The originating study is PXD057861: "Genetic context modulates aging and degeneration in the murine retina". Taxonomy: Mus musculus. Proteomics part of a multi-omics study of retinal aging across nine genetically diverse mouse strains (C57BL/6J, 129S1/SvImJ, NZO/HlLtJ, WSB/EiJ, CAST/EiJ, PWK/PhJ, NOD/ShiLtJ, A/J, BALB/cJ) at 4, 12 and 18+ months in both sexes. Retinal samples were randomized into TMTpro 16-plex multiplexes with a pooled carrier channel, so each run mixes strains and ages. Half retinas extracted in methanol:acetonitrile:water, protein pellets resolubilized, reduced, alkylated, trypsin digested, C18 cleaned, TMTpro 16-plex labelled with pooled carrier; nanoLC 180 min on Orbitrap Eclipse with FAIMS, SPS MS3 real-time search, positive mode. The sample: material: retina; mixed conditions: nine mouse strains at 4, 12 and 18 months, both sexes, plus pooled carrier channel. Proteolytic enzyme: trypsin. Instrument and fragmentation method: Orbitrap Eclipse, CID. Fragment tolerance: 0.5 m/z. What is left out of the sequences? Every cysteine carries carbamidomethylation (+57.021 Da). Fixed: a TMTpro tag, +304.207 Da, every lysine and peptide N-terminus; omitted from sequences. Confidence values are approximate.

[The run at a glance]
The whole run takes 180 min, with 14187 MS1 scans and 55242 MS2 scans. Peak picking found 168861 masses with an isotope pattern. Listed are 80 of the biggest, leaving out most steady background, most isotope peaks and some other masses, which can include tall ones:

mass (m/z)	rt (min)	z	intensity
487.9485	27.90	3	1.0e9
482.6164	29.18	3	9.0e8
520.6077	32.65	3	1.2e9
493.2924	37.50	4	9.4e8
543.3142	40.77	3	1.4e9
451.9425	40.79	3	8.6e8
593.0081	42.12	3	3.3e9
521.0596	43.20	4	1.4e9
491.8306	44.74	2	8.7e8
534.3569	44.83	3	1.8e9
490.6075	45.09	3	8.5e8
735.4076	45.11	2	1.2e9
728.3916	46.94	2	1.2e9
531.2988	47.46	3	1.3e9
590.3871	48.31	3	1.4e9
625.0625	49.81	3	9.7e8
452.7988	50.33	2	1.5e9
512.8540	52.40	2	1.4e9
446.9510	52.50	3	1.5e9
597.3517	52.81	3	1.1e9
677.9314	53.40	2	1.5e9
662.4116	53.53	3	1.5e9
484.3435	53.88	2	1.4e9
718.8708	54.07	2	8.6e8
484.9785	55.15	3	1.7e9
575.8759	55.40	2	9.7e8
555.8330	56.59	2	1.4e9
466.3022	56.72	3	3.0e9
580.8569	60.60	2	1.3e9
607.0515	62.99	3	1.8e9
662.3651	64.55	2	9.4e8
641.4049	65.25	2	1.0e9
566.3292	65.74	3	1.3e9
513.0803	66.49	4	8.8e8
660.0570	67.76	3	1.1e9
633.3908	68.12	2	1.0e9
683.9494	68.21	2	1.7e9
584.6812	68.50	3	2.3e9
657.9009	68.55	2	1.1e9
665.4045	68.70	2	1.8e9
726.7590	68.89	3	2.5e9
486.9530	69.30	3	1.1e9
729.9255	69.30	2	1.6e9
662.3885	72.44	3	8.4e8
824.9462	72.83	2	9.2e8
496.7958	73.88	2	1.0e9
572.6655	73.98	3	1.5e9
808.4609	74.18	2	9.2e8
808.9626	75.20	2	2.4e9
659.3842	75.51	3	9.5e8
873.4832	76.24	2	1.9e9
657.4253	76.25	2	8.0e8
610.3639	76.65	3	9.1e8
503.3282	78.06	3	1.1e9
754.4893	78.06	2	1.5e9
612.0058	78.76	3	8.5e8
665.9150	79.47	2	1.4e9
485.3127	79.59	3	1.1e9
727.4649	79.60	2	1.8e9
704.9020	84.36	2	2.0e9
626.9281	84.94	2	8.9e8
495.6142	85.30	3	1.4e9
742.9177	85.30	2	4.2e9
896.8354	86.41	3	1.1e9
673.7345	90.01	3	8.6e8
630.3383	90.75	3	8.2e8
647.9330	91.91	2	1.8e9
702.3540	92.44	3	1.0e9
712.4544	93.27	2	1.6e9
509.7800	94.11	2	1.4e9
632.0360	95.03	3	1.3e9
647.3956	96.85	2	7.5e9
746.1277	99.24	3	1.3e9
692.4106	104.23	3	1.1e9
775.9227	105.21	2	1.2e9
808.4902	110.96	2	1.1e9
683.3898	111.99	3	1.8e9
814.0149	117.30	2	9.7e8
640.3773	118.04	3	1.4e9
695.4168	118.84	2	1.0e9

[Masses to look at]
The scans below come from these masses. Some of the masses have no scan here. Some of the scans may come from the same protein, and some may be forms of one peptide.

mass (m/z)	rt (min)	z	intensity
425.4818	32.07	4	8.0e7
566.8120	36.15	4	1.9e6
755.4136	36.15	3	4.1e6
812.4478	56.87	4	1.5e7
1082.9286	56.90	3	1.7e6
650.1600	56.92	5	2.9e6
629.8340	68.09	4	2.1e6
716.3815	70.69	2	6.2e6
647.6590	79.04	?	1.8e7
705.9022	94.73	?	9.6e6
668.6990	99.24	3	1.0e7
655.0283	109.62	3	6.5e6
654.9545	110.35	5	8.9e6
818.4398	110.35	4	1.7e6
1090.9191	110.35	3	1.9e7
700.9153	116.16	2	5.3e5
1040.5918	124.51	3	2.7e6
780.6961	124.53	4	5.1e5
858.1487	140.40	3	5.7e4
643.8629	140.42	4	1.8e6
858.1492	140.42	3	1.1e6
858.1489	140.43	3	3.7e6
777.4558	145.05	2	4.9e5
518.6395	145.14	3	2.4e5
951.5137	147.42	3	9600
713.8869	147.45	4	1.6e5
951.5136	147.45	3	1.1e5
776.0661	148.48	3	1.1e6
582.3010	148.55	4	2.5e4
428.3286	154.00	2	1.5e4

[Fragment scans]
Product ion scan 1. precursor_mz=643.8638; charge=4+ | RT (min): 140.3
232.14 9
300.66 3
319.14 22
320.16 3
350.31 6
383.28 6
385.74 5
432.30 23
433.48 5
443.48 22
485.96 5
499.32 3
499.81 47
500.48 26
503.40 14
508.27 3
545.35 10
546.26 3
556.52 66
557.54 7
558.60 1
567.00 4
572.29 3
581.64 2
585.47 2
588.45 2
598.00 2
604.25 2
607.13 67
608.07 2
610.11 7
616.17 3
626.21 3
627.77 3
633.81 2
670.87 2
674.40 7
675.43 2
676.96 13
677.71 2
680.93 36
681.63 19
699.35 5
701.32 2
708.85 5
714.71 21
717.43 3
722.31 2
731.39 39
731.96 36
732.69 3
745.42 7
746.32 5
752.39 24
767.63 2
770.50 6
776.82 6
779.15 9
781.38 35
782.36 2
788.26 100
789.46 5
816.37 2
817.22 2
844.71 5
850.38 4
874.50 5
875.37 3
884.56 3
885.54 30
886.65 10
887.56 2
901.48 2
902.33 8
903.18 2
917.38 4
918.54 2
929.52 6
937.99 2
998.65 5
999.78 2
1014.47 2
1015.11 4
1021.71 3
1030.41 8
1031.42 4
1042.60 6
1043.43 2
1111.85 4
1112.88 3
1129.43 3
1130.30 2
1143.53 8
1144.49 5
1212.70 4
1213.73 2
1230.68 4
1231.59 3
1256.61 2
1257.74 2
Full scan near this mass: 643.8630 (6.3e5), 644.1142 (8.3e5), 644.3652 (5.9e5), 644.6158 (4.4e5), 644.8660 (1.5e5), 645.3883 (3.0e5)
Match: VVPVADIITPNQFEAELLSGR, 99%
From: Pyridoxal kinase (Pdxk, Q8K183)
Assignments: 232.14 = y2, 319.14 = y3, 432.30 = y4, 545.35 = y5, 674.40 = y6, 745.42 = y7, 874.50 = y8, 680.93 = y12^2+, 731.39 = y13^2+, 788.26 = y14^2+, 902.33 = y16^2+, 503.40 = b2, 770.50 = b5, 885.54 = b6, 443.48 = b6^2+, 998.65 = b7, 499.81 = b7^2+, 1111.85 = b8, 556.52 = b8^2+, 1212.70 = b9, 607.13 = b9^2+, 779.15 = y14-18^2+, 433.48 = y4 isotope, 546.26 = y5 isotope, 675.43 = y6 isotope, 875.37 = y8 isotope, 886.65 = b6 isotope, 999.78 = b7 isotope, 1112.88 = b8 isotope, 1213.73 = b9 isotope

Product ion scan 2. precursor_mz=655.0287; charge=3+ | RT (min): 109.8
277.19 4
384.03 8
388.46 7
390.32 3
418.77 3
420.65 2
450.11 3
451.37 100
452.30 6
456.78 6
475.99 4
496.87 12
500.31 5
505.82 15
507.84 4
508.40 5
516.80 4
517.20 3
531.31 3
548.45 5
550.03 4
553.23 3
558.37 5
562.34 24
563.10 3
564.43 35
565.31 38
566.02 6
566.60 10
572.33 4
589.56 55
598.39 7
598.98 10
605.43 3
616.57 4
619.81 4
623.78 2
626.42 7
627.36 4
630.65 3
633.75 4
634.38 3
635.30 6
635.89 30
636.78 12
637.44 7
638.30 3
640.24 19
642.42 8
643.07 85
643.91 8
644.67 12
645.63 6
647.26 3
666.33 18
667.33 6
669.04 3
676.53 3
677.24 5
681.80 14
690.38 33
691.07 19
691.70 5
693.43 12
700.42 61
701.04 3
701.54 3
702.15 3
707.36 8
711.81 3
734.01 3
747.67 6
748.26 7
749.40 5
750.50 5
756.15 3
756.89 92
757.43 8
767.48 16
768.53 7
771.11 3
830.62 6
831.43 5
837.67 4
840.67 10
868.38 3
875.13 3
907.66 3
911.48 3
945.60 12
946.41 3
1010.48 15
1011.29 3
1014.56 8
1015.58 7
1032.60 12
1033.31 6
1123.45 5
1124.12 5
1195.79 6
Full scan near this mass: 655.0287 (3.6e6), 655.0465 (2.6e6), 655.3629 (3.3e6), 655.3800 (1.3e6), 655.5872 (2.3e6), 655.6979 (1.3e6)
Match: DMDSGTVLFEIK, 99%
From: Protein unc-119 homolog A (Unc119, Q9Z2R6)
Assignments: 451.37 = y1, 564.43 = y2, 693.43 = y3, 840.67 = y4, 707.36 = y10^2+, 666.33 = b3, 911.48 = b6, 1010.48 = b7, 505.82 = b7^2+, 562.34 = b8^2+, 635.89 = b9^2+, 700.42 = b10^2+, 756.89 = b11^2+, 496.87 = b7-18^2+, 452.30 = y1 isotope, 667.33 = b3 isotope, 1011.29 = b7 isotope

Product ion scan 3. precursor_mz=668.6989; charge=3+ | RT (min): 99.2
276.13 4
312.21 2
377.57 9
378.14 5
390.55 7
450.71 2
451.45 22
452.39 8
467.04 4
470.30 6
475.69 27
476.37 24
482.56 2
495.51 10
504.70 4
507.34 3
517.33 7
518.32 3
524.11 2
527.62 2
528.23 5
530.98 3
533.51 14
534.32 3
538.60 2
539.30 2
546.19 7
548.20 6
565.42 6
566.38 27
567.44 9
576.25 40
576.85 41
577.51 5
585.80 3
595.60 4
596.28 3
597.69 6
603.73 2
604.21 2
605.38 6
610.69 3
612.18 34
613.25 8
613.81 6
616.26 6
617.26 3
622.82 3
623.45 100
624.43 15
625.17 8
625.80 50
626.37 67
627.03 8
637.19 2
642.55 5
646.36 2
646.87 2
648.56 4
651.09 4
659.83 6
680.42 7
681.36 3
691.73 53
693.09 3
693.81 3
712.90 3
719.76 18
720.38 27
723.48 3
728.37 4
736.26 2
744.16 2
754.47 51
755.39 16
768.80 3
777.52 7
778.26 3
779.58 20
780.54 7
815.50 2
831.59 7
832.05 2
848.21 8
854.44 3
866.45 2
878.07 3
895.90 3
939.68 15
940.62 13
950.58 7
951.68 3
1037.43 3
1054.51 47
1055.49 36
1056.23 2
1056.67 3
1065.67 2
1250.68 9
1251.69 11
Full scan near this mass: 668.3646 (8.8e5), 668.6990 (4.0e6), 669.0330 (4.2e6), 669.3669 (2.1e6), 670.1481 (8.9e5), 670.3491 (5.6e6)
Match: LVYVCDPVMGDK, 99%
From: Pyridoxal kinase (Pdxk, Q8K183)
Assignments: 451.45 = y1, 566.38 = y2, 623.45 = y3, 754.47 = y4, 950.58 = y6, 475.69 = y6^2+, 1065.67 = y7, 533.51 = y7^2+, 680.42 = b3, 779.58 = b4, 939.68 = b5, 1054.51 = b6, 576.25 = b7^2+, 1250.68 = b8, 625.80 = b8^2+, 691.73 = b9^2+, 719.76 = b10^2+, 452.39 = y1 isotope, 567.44 = y2 isotope, 624.43 = y3 isotope, 681.36 = b3 isotope, 755.39 = y4 isotope, 780.54 = b4 isotope, 951.68 = y6 isotope, 1055.49 = b6 isotope

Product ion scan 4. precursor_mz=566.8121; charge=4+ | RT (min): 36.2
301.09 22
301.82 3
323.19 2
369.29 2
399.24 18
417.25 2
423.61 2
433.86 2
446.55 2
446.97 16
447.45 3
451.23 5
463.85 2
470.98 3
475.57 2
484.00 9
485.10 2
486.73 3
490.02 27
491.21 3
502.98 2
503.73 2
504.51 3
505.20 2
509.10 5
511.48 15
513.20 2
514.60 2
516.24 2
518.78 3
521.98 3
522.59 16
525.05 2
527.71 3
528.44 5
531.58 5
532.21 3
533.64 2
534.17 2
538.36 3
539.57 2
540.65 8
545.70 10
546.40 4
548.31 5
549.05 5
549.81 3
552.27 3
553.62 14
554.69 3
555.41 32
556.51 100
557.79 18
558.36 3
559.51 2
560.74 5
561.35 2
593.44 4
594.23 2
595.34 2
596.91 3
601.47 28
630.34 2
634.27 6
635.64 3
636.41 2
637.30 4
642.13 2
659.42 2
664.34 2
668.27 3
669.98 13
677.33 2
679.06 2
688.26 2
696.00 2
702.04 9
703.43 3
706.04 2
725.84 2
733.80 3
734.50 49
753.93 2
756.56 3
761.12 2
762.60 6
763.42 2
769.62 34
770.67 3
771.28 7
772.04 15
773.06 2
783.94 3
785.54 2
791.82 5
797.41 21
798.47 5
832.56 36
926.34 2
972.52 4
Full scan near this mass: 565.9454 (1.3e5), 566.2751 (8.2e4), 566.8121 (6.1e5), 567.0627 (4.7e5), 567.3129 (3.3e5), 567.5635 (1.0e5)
Match: KGGGGTGSGAEPVPGASNR, 99%
From: Protein unc-119 homolog A (Unc119, Q9Z2R6)
Assignments: 446.97 = y4, 601.47 = y6, 301.09 = y6^2+, 797.41 = y8, 399.24 = y8^2+, 734.50 = b11^2+, 832.56 = b13^2+, 669.98 = b10^2+ or y15-18^2+, 798.47 = y8 isotope

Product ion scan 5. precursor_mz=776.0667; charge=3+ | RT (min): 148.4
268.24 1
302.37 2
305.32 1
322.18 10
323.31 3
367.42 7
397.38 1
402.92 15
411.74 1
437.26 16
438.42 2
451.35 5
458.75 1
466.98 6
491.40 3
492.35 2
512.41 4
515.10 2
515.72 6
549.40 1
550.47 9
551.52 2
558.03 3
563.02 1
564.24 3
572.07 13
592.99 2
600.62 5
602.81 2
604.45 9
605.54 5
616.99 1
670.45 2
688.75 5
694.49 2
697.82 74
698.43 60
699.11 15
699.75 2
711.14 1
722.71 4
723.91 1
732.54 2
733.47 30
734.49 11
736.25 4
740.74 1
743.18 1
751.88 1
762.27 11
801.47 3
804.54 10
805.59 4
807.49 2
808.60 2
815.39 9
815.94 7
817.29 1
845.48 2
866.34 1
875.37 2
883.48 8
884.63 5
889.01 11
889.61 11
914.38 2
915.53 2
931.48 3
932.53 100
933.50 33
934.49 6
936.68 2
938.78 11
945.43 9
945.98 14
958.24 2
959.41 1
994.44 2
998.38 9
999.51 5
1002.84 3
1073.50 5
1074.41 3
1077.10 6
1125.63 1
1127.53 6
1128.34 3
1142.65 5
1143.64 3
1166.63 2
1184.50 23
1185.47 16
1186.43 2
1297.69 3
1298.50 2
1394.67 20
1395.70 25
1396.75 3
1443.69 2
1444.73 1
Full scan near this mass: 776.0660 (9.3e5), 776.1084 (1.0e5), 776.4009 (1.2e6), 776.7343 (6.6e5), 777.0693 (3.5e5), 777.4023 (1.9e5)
Match: WLEAQPIGEDWFLDFR, 99%
From: Rhodopsin kinase GRK1 (Grk1, Q9WVL4)
Assignments: 322.18 = y2, 437.26 = y3, 550.47 = y4, 883.48 = y6, 998.38 = y7, 1127.53 = y8, 564.24 = y8^2+, 1184.50 = y9, 1297.69 = y10, 1394.67 = y11, 697.82 = y11^2+, 762.27 = y12^2+, 491.40 = b1, 604.45 = b2, 733.47 = b3, 804.54 = b4, 402.92 = b4^2+, 932.53 = b5, 1142.65 = b7, 572.07 = b7^2+, 600.62 = b8^2+, 815.39 = b11^2+, 889.01 = b12^2+, 945.98 = b13^2+, 1166.63 = y9-18, 438.42 = y3 isotope, 492.35 = b1 isotope, 551.52 = y4 isotope, 605.54 = b2 isotope, 734.49 = b3 isotope, 805.59 = b4 isotope, 884.63 = y6 isotope, 933.50 = b5 isotope, 999.51 = y7 isotope, 1128.34 = y8 isotope, 1143.64 = b7 isotope, 1185.47 = y9 isotope, 1298.50 = y10 isotope

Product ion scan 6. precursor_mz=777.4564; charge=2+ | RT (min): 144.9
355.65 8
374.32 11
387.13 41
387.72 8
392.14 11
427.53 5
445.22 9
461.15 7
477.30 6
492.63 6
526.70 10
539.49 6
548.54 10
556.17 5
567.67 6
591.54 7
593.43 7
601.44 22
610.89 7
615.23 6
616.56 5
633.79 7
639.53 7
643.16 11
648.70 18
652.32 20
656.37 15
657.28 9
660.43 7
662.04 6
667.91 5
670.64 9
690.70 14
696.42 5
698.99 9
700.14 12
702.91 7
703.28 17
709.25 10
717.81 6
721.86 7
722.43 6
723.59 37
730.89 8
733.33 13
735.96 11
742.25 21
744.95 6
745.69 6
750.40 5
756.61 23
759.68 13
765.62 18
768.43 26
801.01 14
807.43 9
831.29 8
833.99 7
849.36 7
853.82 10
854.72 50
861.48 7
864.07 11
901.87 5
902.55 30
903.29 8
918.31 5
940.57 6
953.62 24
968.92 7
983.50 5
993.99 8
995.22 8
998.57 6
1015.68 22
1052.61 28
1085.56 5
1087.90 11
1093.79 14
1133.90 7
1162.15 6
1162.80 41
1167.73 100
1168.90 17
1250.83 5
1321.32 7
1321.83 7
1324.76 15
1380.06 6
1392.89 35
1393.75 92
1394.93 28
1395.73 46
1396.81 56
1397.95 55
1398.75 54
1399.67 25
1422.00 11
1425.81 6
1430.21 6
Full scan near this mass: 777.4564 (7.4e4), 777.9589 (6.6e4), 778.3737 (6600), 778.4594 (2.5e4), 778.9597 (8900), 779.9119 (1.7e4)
Match: SFLAMVVDIVR, 99%
From: Pyridoxal kinase (Pdxk, Q8K183)
Assignments: 387.13 = y3, 601.44 = y5, 902.55 = y8, 1015.68 = y9, 1162.80 = y10, 392.14 = b1, 539.49 = b2, 652.32 = b3, 723.59 = b4, 854.72 = b5, 953.62 = b6, 1052.61 = b7, 1167.73 = b8, 1380.06 = b10, 998.57 = y9-17, 768.43 = parent-18^2+, 1168.90 = b8 isotope

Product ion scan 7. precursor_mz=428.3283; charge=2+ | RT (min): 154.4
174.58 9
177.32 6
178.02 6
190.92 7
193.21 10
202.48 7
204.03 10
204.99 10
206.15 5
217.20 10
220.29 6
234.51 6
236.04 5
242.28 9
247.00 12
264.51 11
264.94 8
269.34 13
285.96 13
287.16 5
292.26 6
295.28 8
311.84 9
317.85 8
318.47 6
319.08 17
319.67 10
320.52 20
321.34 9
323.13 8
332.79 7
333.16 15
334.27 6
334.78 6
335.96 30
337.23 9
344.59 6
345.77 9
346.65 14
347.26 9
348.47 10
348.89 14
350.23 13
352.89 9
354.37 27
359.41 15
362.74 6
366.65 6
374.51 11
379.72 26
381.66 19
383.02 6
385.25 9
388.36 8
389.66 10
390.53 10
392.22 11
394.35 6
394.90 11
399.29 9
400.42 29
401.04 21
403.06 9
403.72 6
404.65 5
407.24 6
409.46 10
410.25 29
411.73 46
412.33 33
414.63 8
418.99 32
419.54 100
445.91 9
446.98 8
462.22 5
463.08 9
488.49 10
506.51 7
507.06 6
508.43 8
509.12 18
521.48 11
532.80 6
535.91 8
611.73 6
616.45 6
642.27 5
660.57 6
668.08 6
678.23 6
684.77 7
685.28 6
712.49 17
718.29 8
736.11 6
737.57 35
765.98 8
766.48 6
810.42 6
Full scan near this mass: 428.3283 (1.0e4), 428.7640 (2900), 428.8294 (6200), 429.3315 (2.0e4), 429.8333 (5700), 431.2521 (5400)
Match: unidentified

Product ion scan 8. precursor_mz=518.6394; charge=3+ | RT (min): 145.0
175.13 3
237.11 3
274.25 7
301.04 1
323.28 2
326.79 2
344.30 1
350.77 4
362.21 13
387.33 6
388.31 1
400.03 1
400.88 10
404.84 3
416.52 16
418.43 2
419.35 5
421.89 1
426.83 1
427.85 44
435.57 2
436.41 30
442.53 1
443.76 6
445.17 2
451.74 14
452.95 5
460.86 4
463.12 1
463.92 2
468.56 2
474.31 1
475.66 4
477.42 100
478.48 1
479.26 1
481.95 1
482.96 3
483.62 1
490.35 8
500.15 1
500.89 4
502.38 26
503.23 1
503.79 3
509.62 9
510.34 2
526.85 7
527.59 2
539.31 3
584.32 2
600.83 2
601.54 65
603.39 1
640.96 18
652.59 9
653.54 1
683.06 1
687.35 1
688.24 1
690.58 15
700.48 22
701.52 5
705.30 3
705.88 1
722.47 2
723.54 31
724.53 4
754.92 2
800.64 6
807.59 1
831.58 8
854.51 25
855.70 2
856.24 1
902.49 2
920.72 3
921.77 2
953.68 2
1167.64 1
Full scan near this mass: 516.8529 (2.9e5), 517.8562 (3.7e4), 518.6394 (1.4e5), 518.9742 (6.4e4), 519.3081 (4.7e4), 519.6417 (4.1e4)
Same neutral mass as scan 6, in a different charge state and at about the same time. Shared peaks include scan 6's b2, b3, b4, b5, b6, y3 and y5.
Match: SFLAMVVDIVR, 99%
From: Pyridoxal kinase (Pdxk, Q8K183)
Assignments: 175.13 = y1, 274.25 = y2, 387.33 = y3, 502.38 = y4, 601.54 = y5, 700.48 = y6, 350.77 = y6^2+, 831.58 = y7, 416.52 = y7^2+, 451.74 = y8^2+, 539.31 = b2, 652.59 = b3, 723.54 = b4, 362.21 = b4^2+, 854.51 = b5, 427.85 = b5^2+, 953.68 = b6, 477.42 = b6^2+, 526.85 = b7^2+, 640.96 = b9^2+, 690.58 = b10^2+, 388.31 = y3 isotope, 503.23 = y4 isotope, 653.54 = b3 isotope, 701.52 = y6 isotope, 724.53 = b4 isotope, 855.70 = b5 isotope

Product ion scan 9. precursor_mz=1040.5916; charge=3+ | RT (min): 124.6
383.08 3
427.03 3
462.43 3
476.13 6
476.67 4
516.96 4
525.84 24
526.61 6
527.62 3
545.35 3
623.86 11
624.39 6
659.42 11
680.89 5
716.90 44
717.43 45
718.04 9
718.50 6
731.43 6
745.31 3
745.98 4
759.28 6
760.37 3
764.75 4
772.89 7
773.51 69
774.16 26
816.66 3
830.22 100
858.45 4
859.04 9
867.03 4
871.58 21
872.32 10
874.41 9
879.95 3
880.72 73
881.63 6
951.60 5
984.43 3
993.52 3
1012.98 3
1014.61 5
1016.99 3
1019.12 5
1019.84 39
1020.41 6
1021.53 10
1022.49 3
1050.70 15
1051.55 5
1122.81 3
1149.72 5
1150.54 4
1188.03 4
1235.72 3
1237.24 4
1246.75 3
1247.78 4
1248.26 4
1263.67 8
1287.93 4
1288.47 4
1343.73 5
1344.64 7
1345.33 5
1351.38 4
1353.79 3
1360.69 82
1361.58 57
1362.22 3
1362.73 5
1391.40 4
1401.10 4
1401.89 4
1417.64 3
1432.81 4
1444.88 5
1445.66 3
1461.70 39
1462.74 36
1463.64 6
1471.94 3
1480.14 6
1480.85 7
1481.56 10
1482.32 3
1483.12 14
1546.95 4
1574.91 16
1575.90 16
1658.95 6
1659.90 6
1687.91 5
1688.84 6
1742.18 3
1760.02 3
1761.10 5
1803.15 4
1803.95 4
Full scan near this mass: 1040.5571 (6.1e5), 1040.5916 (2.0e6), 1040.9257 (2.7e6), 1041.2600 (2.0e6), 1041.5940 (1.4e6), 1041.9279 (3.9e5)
Relative to scan 1, the neutral mass is about 547.33 Da heavier. The peaks in common include that scan's y5, y8, y12^2+ and y13^2+. Shifted by that mass, divided by the ion's charge: scan 1's b2 to 1050.70 (b4 here), b6 to 1432.81 (b8 here), b6^2+ to 717.43 (b8^2+ here), b7^2+ to 773.51 (b9^2+ here), b8 to 1658.95 (b10 here).
Match: DKVVPVADIITPNQFEAELLSGR, 99%
From: Pyridoxal kinase (Pdxk, Q8K183)
Assignments: 545.35 = y5, 874.41 = y8, 1021.53 = y9, 1149.72 = y10, 1263.67 = y11, 1360.69 = y12, 680.89 = y12^2+, 1461.70 = y13, 731.43 = y13^2+, 1574.91 = y14, 1687.91 = y15, 951.60 = b3, 1050.70 = b4, 525.84 = b4^2+, 1246.75 = b6, 659.42 = b7^2+, 1432.81 = b8, 717.43 = b8^2+, 773.51 = b9^2+, 1658.95 = b10, 830.22 = b10^2+, 1760.02 = b11, 880.72 = b11^2+, 1444.88 = b21^2+, 871.58 = b11-18^2+, 872.32 = b11-17^2+, 623.86 = b6^2+ or y11-17^2+, 1022.49 = y9 isotope, 1051.55 = b4 isotope, 1150.54 = y10 isotope, 1361.58 = y12 isotope, 1462.74 = y13 isotope, 1575.90 = y14 isotope, 1659.90 = b10 isotope, 1688.84 = y15 isotope

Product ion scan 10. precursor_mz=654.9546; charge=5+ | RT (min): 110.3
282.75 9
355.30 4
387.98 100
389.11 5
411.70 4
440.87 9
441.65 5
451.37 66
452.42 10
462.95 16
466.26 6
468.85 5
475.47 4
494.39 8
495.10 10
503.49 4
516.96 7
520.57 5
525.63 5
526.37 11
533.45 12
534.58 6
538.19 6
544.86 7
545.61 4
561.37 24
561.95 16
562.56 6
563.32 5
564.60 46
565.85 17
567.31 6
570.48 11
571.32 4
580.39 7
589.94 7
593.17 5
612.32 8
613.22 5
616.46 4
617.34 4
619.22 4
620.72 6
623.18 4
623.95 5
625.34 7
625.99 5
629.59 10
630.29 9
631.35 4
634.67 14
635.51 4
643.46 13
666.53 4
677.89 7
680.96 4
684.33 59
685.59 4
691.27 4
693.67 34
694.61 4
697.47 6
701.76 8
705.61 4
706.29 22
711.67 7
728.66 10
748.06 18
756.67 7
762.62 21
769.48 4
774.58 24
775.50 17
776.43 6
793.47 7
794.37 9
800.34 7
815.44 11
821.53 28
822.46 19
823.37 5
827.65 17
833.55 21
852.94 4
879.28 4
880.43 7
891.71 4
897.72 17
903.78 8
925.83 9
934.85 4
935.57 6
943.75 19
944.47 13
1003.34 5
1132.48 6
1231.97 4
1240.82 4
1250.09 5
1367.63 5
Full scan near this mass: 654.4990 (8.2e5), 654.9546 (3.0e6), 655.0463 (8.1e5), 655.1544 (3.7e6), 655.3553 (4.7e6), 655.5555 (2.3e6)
Match: VEPYSSTAQVQFDEPEATGGVPILK, 99%
From: Neural cell adhesion molecule 1 (Ncam1, P13595)
Assignments: 451.37 = y1, 564.60 = y2, 282.75 = y2^2+, 774.58 = y4, 387.98 = y4^2+, 693.67 = y11^2+, 815.44 = y13^2+, 533.45 = b2, 630.29 = b3, 793.47 = b4, 440.87 = b5^2+, 570.48 = b8^2+, 684.33 = b10^2+, 748.06 = b11^2+, 821.53 = b12^2+, 943.75 = b14^2+, 612.32 = b3-18, 452.42 = y1 isotope, 631.35 = b3 isotope

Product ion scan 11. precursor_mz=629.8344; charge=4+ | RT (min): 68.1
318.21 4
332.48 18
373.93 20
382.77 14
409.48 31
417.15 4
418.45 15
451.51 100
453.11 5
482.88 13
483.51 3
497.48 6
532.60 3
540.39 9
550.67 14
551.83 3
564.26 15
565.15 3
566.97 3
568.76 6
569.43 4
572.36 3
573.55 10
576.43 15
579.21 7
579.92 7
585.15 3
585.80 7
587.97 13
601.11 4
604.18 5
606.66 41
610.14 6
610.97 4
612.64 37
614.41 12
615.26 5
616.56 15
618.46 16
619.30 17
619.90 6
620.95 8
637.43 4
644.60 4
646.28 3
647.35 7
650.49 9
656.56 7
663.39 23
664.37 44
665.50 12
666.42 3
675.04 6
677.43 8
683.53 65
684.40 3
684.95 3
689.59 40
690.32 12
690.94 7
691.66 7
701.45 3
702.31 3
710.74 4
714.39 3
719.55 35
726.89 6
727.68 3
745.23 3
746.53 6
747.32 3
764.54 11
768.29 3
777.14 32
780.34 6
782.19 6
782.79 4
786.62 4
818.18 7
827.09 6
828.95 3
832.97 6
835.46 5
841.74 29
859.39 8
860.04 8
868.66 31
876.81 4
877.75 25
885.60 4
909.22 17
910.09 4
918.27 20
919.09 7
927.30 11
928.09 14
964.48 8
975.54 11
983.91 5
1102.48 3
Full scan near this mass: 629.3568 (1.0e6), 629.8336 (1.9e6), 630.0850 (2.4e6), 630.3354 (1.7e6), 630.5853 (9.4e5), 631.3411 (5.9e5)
Match: CVVTAEDGTQSEATVNVK, 99%
From: Neural cell adhesion molecule 1 (Ncam1, P13595)
Assignments: 451.51 = y1, 664.37 = y3, 576.43 = y8^2+, 719.55 = y11^2+, 777.14 = y12^2+, 841.74 = y13^2+, 564.26 = b2, 663.39 = b3, 764.54 = b4, 835.46 = b5, 418.45 = b5^2+, 964.48 = b6, 619.30 = b9^2+, 683.53 = b10^2+, 877.75 = b14^2+, 927.30 = y15^2+ or b15^2+, 565.15 = b2 isotope, 665.50 = y3 isotope

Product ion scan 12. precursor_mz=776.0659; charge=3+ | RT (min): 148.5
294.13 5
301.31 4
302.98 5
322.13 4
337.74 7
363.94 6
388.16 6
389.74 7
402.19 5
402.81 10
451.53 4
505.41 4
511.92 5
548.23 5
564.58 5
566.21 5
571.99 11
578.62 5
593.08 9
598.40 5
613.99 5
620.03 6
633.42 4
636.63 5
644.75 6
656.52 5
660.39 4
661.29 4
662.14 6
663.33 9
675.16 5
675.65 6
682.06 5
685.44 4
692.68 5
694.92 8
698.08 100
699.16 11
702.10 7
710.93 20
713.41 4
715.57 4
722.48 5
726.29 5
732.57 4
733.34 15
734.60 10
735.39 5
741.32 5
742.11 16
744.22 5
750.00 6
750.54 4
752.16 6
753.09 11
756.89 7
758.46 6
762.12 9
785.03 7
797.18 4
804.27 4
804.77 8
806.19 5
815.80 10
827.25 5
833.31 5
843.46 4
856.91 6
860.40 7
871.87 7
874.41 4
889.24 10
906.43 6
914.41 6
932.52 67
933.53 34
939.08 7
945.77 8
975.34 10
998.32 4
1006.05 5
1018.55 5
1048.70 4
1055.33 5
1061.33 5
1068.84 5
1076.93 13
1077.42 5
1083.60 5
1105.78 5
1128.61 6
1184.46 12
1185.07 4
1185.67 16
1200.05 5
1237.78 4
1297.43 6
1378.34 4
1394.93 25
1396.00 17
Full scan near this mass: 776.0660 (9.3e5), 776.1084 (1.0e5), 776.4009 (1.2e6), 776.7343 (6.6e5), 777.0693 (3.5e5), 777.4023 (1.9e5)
The same precursor as scan 5 and at about the same time. Recurring here: that scan's b5, b7^2+, b11^2+, b12^2+, y2, y9, y11^2+ and y12^2+.
Match: WLEAQPIGEDWFLDFR, 99%
From: Rhodopsin kinase GRK1 (Grk1, Q9WVL4)
Assignments: 322.13 = y2, 1184.46 = y9, 593.08 = y9^2+, 698.08 = y11^2+, 762.12 = y12^2+, 733.34 = b3, 402.81 = b4^2+, 932.52 = b5, 571.99 = b7^2+, 815.80 = b11^2+, 889.24 = b12^2+, 1076.93 = b15^2+, 753.09 = y12-18^2+, 933.53 = b5 isotope

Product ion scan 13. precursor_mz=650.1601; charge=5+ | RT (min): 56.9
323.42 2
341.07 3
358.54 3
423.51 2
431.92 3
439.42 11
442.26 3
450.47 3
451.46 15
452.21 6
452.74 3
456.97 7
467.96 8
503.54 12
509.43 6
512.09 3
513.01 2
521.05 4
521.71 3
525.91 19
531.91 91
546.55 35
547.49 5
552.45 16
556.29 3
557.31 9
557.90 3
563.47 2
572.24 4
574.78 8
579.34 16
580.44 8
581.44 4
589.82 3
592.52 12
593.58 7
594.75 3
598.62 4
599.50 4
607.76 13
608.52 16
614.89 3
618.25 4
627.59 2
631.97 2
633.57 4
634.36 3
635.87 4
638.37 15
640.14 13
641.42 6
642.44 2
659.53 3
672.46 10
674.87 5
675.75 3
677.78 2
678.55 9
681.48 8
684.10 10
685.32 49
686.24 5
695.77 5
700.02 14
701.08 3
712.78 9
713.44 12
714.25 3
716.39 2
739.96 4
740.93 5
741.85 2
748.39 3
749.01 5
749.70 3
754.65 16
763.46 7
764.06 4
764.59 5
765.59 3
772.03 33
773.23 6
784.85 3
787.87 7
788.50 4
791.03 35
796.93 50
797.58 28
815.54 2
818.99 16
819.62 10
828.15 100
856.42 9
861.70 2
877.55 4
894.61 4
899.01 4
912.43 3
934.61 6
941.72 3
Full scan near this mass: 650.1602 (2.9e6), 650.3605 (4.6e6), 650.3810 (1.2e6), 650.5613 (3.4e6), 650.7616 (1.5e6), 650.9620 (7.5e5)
Match: HTEPNETTPLTEPEKGPVETK, 99%
From: a variant or close relative of Neural cell adhesion molecule 1 (Ncam1, P13595)
Assignments: 451.46 = y1, 552.45 = y2, 681.48 = y3, 877.55 = y5, 439.42 = y5^2+, 934.61 = y6, 467.96 = y6^2+, 684.10 = y7^2+, 796.93 = y9^2+, 672.46 = b3, 557.31 = b7^2+, 828.15 = b12^2+, 772.03 = b15^3+, 791.03 = b16^3+, 856.42 = b18^3+, 754.65 = b11-18^2+, 818.99 = b12-18^2+

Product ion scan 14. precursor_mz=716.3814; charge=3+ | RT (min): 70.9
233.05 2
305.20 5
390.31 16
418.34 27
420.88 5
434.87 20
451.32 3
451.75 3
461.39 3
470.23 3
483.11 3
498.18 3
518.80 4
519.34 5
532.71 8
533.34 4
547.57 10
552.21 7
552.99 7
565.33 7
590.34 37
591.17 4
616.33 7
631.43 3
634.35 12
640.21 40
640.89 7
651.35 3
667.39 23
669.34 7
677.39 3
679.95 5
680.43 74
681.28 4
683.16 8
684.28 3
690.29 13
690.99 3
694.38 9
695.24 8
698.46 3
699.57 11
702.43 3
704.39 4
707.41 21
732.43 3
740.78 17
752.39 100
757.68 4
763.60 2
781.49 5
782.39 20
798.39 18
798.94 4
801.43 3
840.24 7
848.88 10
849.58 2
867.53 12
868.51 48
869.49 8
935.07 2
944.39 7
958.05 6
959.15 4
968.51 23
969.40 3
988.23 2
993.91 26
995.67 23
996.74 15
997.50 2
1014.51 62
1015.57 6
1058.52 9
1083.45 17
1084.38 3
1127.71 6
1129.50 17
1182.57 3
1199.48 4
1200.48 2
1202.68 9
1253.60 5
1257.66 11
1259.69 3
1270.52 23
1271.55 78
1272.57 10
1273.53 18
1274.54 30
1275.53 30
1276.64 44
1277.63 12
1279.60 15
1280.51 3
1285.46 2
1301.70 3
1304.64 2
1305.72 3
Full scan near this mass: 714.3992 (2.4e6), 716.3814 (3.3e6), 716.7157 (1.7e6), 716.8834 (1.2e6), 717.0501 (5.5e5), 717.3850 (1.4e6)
Match: IESPHPVDWDDTK, 99%
From: ATP-dependent DNA/RNA helicase DHX36 (Dhx36, Q8VHK9)
Assignments: 451.32 = y1, 667.39 = y3, 782.39 = y4, 968.51 = y5, 1083.45 = y6, 1182.57 = y7, 1279.60 = y8, 640.21 = y8^2+, 418.34 = b1, 634.35 = b3, 868.51 = b5, 434.87 = b5^2+, 590.34 = b8^2+, 683.16 = b9^2+, 740.78 = b10^2+, 798.39 = b11^2+, 848.88 = b12^2+, 616.33 = b3-18, 390.31 = a1, 519.34 = a2, 869.49 = b5 isotope, 969.40 = y5 isotope, 1084.38 = y6 isotope, 1280.51 = y8 isotope

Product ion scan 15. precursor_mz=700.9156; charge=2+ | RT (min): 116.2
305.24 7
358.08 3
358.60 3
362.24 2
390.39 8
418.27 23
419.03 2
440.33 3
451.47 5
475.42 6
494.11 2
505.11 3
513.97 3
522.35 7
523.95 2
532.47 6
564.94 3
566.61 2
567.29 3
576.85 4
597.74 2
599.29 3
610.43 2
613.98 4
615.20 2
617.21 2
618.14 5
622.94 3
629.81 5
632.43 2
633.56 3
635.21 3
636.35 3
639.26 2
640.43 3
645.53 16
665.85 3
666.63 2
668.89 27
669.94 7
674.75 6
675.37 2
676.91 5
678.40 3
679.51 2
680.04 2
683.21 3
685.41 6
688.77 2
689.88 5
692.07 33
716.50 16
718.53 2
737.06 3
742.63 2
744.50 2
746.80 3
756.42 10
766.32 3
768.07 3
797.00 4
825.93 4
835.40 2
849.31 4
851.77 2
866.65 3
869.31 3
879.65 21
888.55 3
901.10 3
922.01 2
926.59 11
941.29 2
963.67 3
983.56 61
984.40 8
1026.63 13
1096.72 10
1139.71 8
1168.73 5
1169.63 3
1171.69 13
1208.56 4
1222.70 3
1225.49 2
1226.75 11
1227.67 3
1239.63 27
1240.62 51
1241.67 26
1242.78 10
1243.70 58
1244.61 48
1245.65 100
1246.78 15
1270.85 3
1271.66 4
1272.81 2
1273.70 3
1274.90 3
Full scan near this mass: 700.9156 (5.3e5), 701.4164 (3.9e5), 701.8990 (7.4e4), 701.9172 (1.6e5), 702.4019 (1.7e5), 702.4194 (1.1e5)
Match: LGGIAYFLSR, 99%
From: ATP-dependent DNA/RNA helicase DHX36 (Dhx36, Q8VHK9)
Assignments: 522.35 = y4, 685.41 = y5, 756.42 = y6, 926.59 = y8, 983.56 = y9, 418.27 = b1, 475.42 = b2, 532.47 = b3, 645.53 = b4, 716.50 = b5, 879.65 = b6, 1026.63 = b7, 1139.71 = b8, 1226.75 = b9, 390.39 = a1, 692.07 = parent-18^2+, 984.40 = y9 isotope, 1227.67 = b9 isotope

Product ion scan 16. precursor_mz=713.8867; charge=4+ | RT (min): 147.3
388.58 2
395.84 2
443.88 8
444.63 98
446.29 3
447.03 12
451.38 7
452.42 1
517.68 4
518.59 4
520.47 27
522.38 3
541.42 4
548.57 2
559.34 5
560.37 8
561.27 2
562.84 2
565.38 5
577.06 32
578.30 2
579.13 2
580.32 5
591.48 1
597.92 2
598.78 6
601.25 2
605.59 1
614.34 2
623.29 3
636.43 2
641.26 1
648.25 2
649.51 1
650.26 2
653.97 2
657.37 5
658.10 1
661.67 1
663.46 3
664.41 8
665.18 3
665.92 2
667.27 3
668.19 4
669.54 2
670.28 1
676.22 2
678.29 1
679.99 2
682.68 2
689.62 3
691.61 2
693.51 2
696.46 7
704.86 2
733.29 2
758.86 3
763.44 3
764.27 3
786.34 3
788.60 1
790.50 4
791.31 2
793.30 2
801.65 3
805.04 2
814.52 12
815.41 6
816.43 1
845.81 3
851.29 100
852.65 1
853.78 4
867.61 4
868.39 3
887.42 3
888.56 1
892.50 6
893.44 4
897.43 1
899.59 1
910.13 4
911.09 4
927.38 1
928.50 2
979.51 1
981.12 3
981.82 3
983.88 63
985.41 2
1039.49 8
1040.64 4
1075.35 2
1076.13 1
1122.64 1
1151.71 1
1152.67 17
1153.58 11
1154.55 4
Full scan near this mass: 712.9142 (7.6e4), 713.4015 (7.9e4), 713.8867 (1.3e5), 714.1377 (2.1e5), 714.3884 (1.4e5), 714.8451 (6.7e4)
Match: EDPFVFIPEDDPLFPPIEK, 99%
From: RNA cytosine C(5)-methyltransferase NSUN2 (Nsun2, Q1HFZ0)
Assignments: 451.38 = y1, 580.32 = y2, 790.50 = y4, 444.63 = y5^2+, 851.29 = y12^2+, 981.12 = y14^2+, 892.50 = b5, 447.03 = b5^2+, 1039.49 = b6, 520.47 = b6^2+, 577.06 = b7^2+, 983.88 = b14^2+, 1152.67 = b7 or y17^2+, 452.42 = y1 isotope, 791.31 = y4 isotope, 893.44 = b5 isotope, 1040.64 = b6 isotope

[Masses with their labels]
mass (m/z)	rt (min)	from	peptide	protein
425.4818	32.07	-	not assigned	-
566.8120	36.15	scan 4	KGGGGTGSGAEPVPGASNR	Unc119
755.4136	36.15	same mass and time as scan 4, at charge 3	KGGGGTGSGAEPVPGASNR	Unc119
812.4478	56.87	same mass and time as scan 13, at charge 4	HTEPNETTPLTEPEKGPVETK	a variant or close relative of Ncam1
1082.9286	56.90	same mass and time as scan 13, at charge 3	HTEPNETTPLTEPEKGPVETK	a variant or close relative of Ncam1
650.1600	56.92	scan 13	HTEPNETTPLTEPEKGPVETK	a variant or close relative of Ncam1
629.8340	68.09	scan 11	CVVTAEDGTQSEATVNVK	Ncam1
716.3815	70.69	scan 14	IESPHPVDWDDTK	Dhx36
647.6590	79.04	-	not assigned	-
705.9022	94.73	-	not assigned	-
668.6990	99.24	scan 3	LVYVCDPVMGDK	Pdxk
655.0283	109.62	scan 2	DMDSGTVLFEIK	Unc119
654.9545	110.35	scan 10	VEPYSSTAQVQFDEPEATGGVPILK	Ncam1
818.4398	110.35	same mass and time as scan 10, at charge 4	VEPYSSTAQVQFDEPEATGGVPILK	Ncam1
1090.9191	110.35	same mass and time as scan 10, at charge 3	VEPYSSTAQVQFDEPEATGGVPILK	Ncam1
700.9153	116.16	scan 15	LGGIAYFLSR	Dhx36
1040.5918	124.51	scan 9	DKVVPVADIITPNQFEAELLSGR	Pdxk
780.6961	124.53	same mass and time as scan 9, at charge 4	DKVVPVADIITPNQFEAELLSGR	Pdxk
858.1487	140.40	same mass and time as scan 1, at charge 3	VVPVADIITPNQFEAELLSGR	Pdxk
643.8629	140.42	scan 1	VVPVADIITPNQFEAELLSGR	Pdxk
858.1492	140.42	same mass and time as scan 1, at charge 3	VVPVADIITPNQFEAELLSGR	Pdxk
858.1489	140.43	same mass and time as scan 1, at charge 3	VVPVADIITPNQFEAELLSGR	Pdxk
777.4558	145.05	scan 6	SFLAMVVDIVR	Pdxk
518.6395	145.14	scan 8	SFLAMVVDIVR	Pdxk
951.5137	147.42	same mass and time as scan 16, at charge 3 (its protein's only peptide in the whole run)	EDPFVFIPEDDPLFPPIEK	Nsun2 (rests on one peptide)
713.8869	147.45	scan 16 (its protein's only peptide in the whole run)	EDPFVFIPEDDPLFPPIEK	Nsun2 (rests on one peptide)
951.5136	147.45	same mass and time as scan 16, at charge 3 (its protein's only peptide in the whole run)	EDPFVFIPEDDPLFPPIEK	Nsun2 (rests on one peptide)
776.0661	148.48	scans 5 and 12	WLEAQPIGEDWFLDFR	Grk1
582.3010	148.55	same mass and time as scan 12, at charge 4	WLEAQPIGEDWFLDFR	Grk1
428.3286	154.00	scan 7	not assigned	-

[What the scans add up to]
- Scans 1, 3, 6, 8 and 9: 4 peptides of Pyridoxal kinase (Pdxk, Q8K183). These scans cover residues 89-99, 108-119 and 138-160 of its 312 residues.
- Scans 2 and 4: 2 peptides of Protein unc-119 homolog A (Unc119, Q9Z2R6). These scans cover residues 5-23 and 95-106 of its 240 residues.
- Scans 10, 11 and 13: 3 peptides of Neural cell adhesion molecule 1 (Ncam1, P13595) or of its close relatives.
- Scans 14 and 15: 2 peptides of ATP-dependent DNA/RNA helicase DHX36 (Dhx36, Q8VHK9). These scans cover residues 641-650 and 954-966 of its 1001 residues.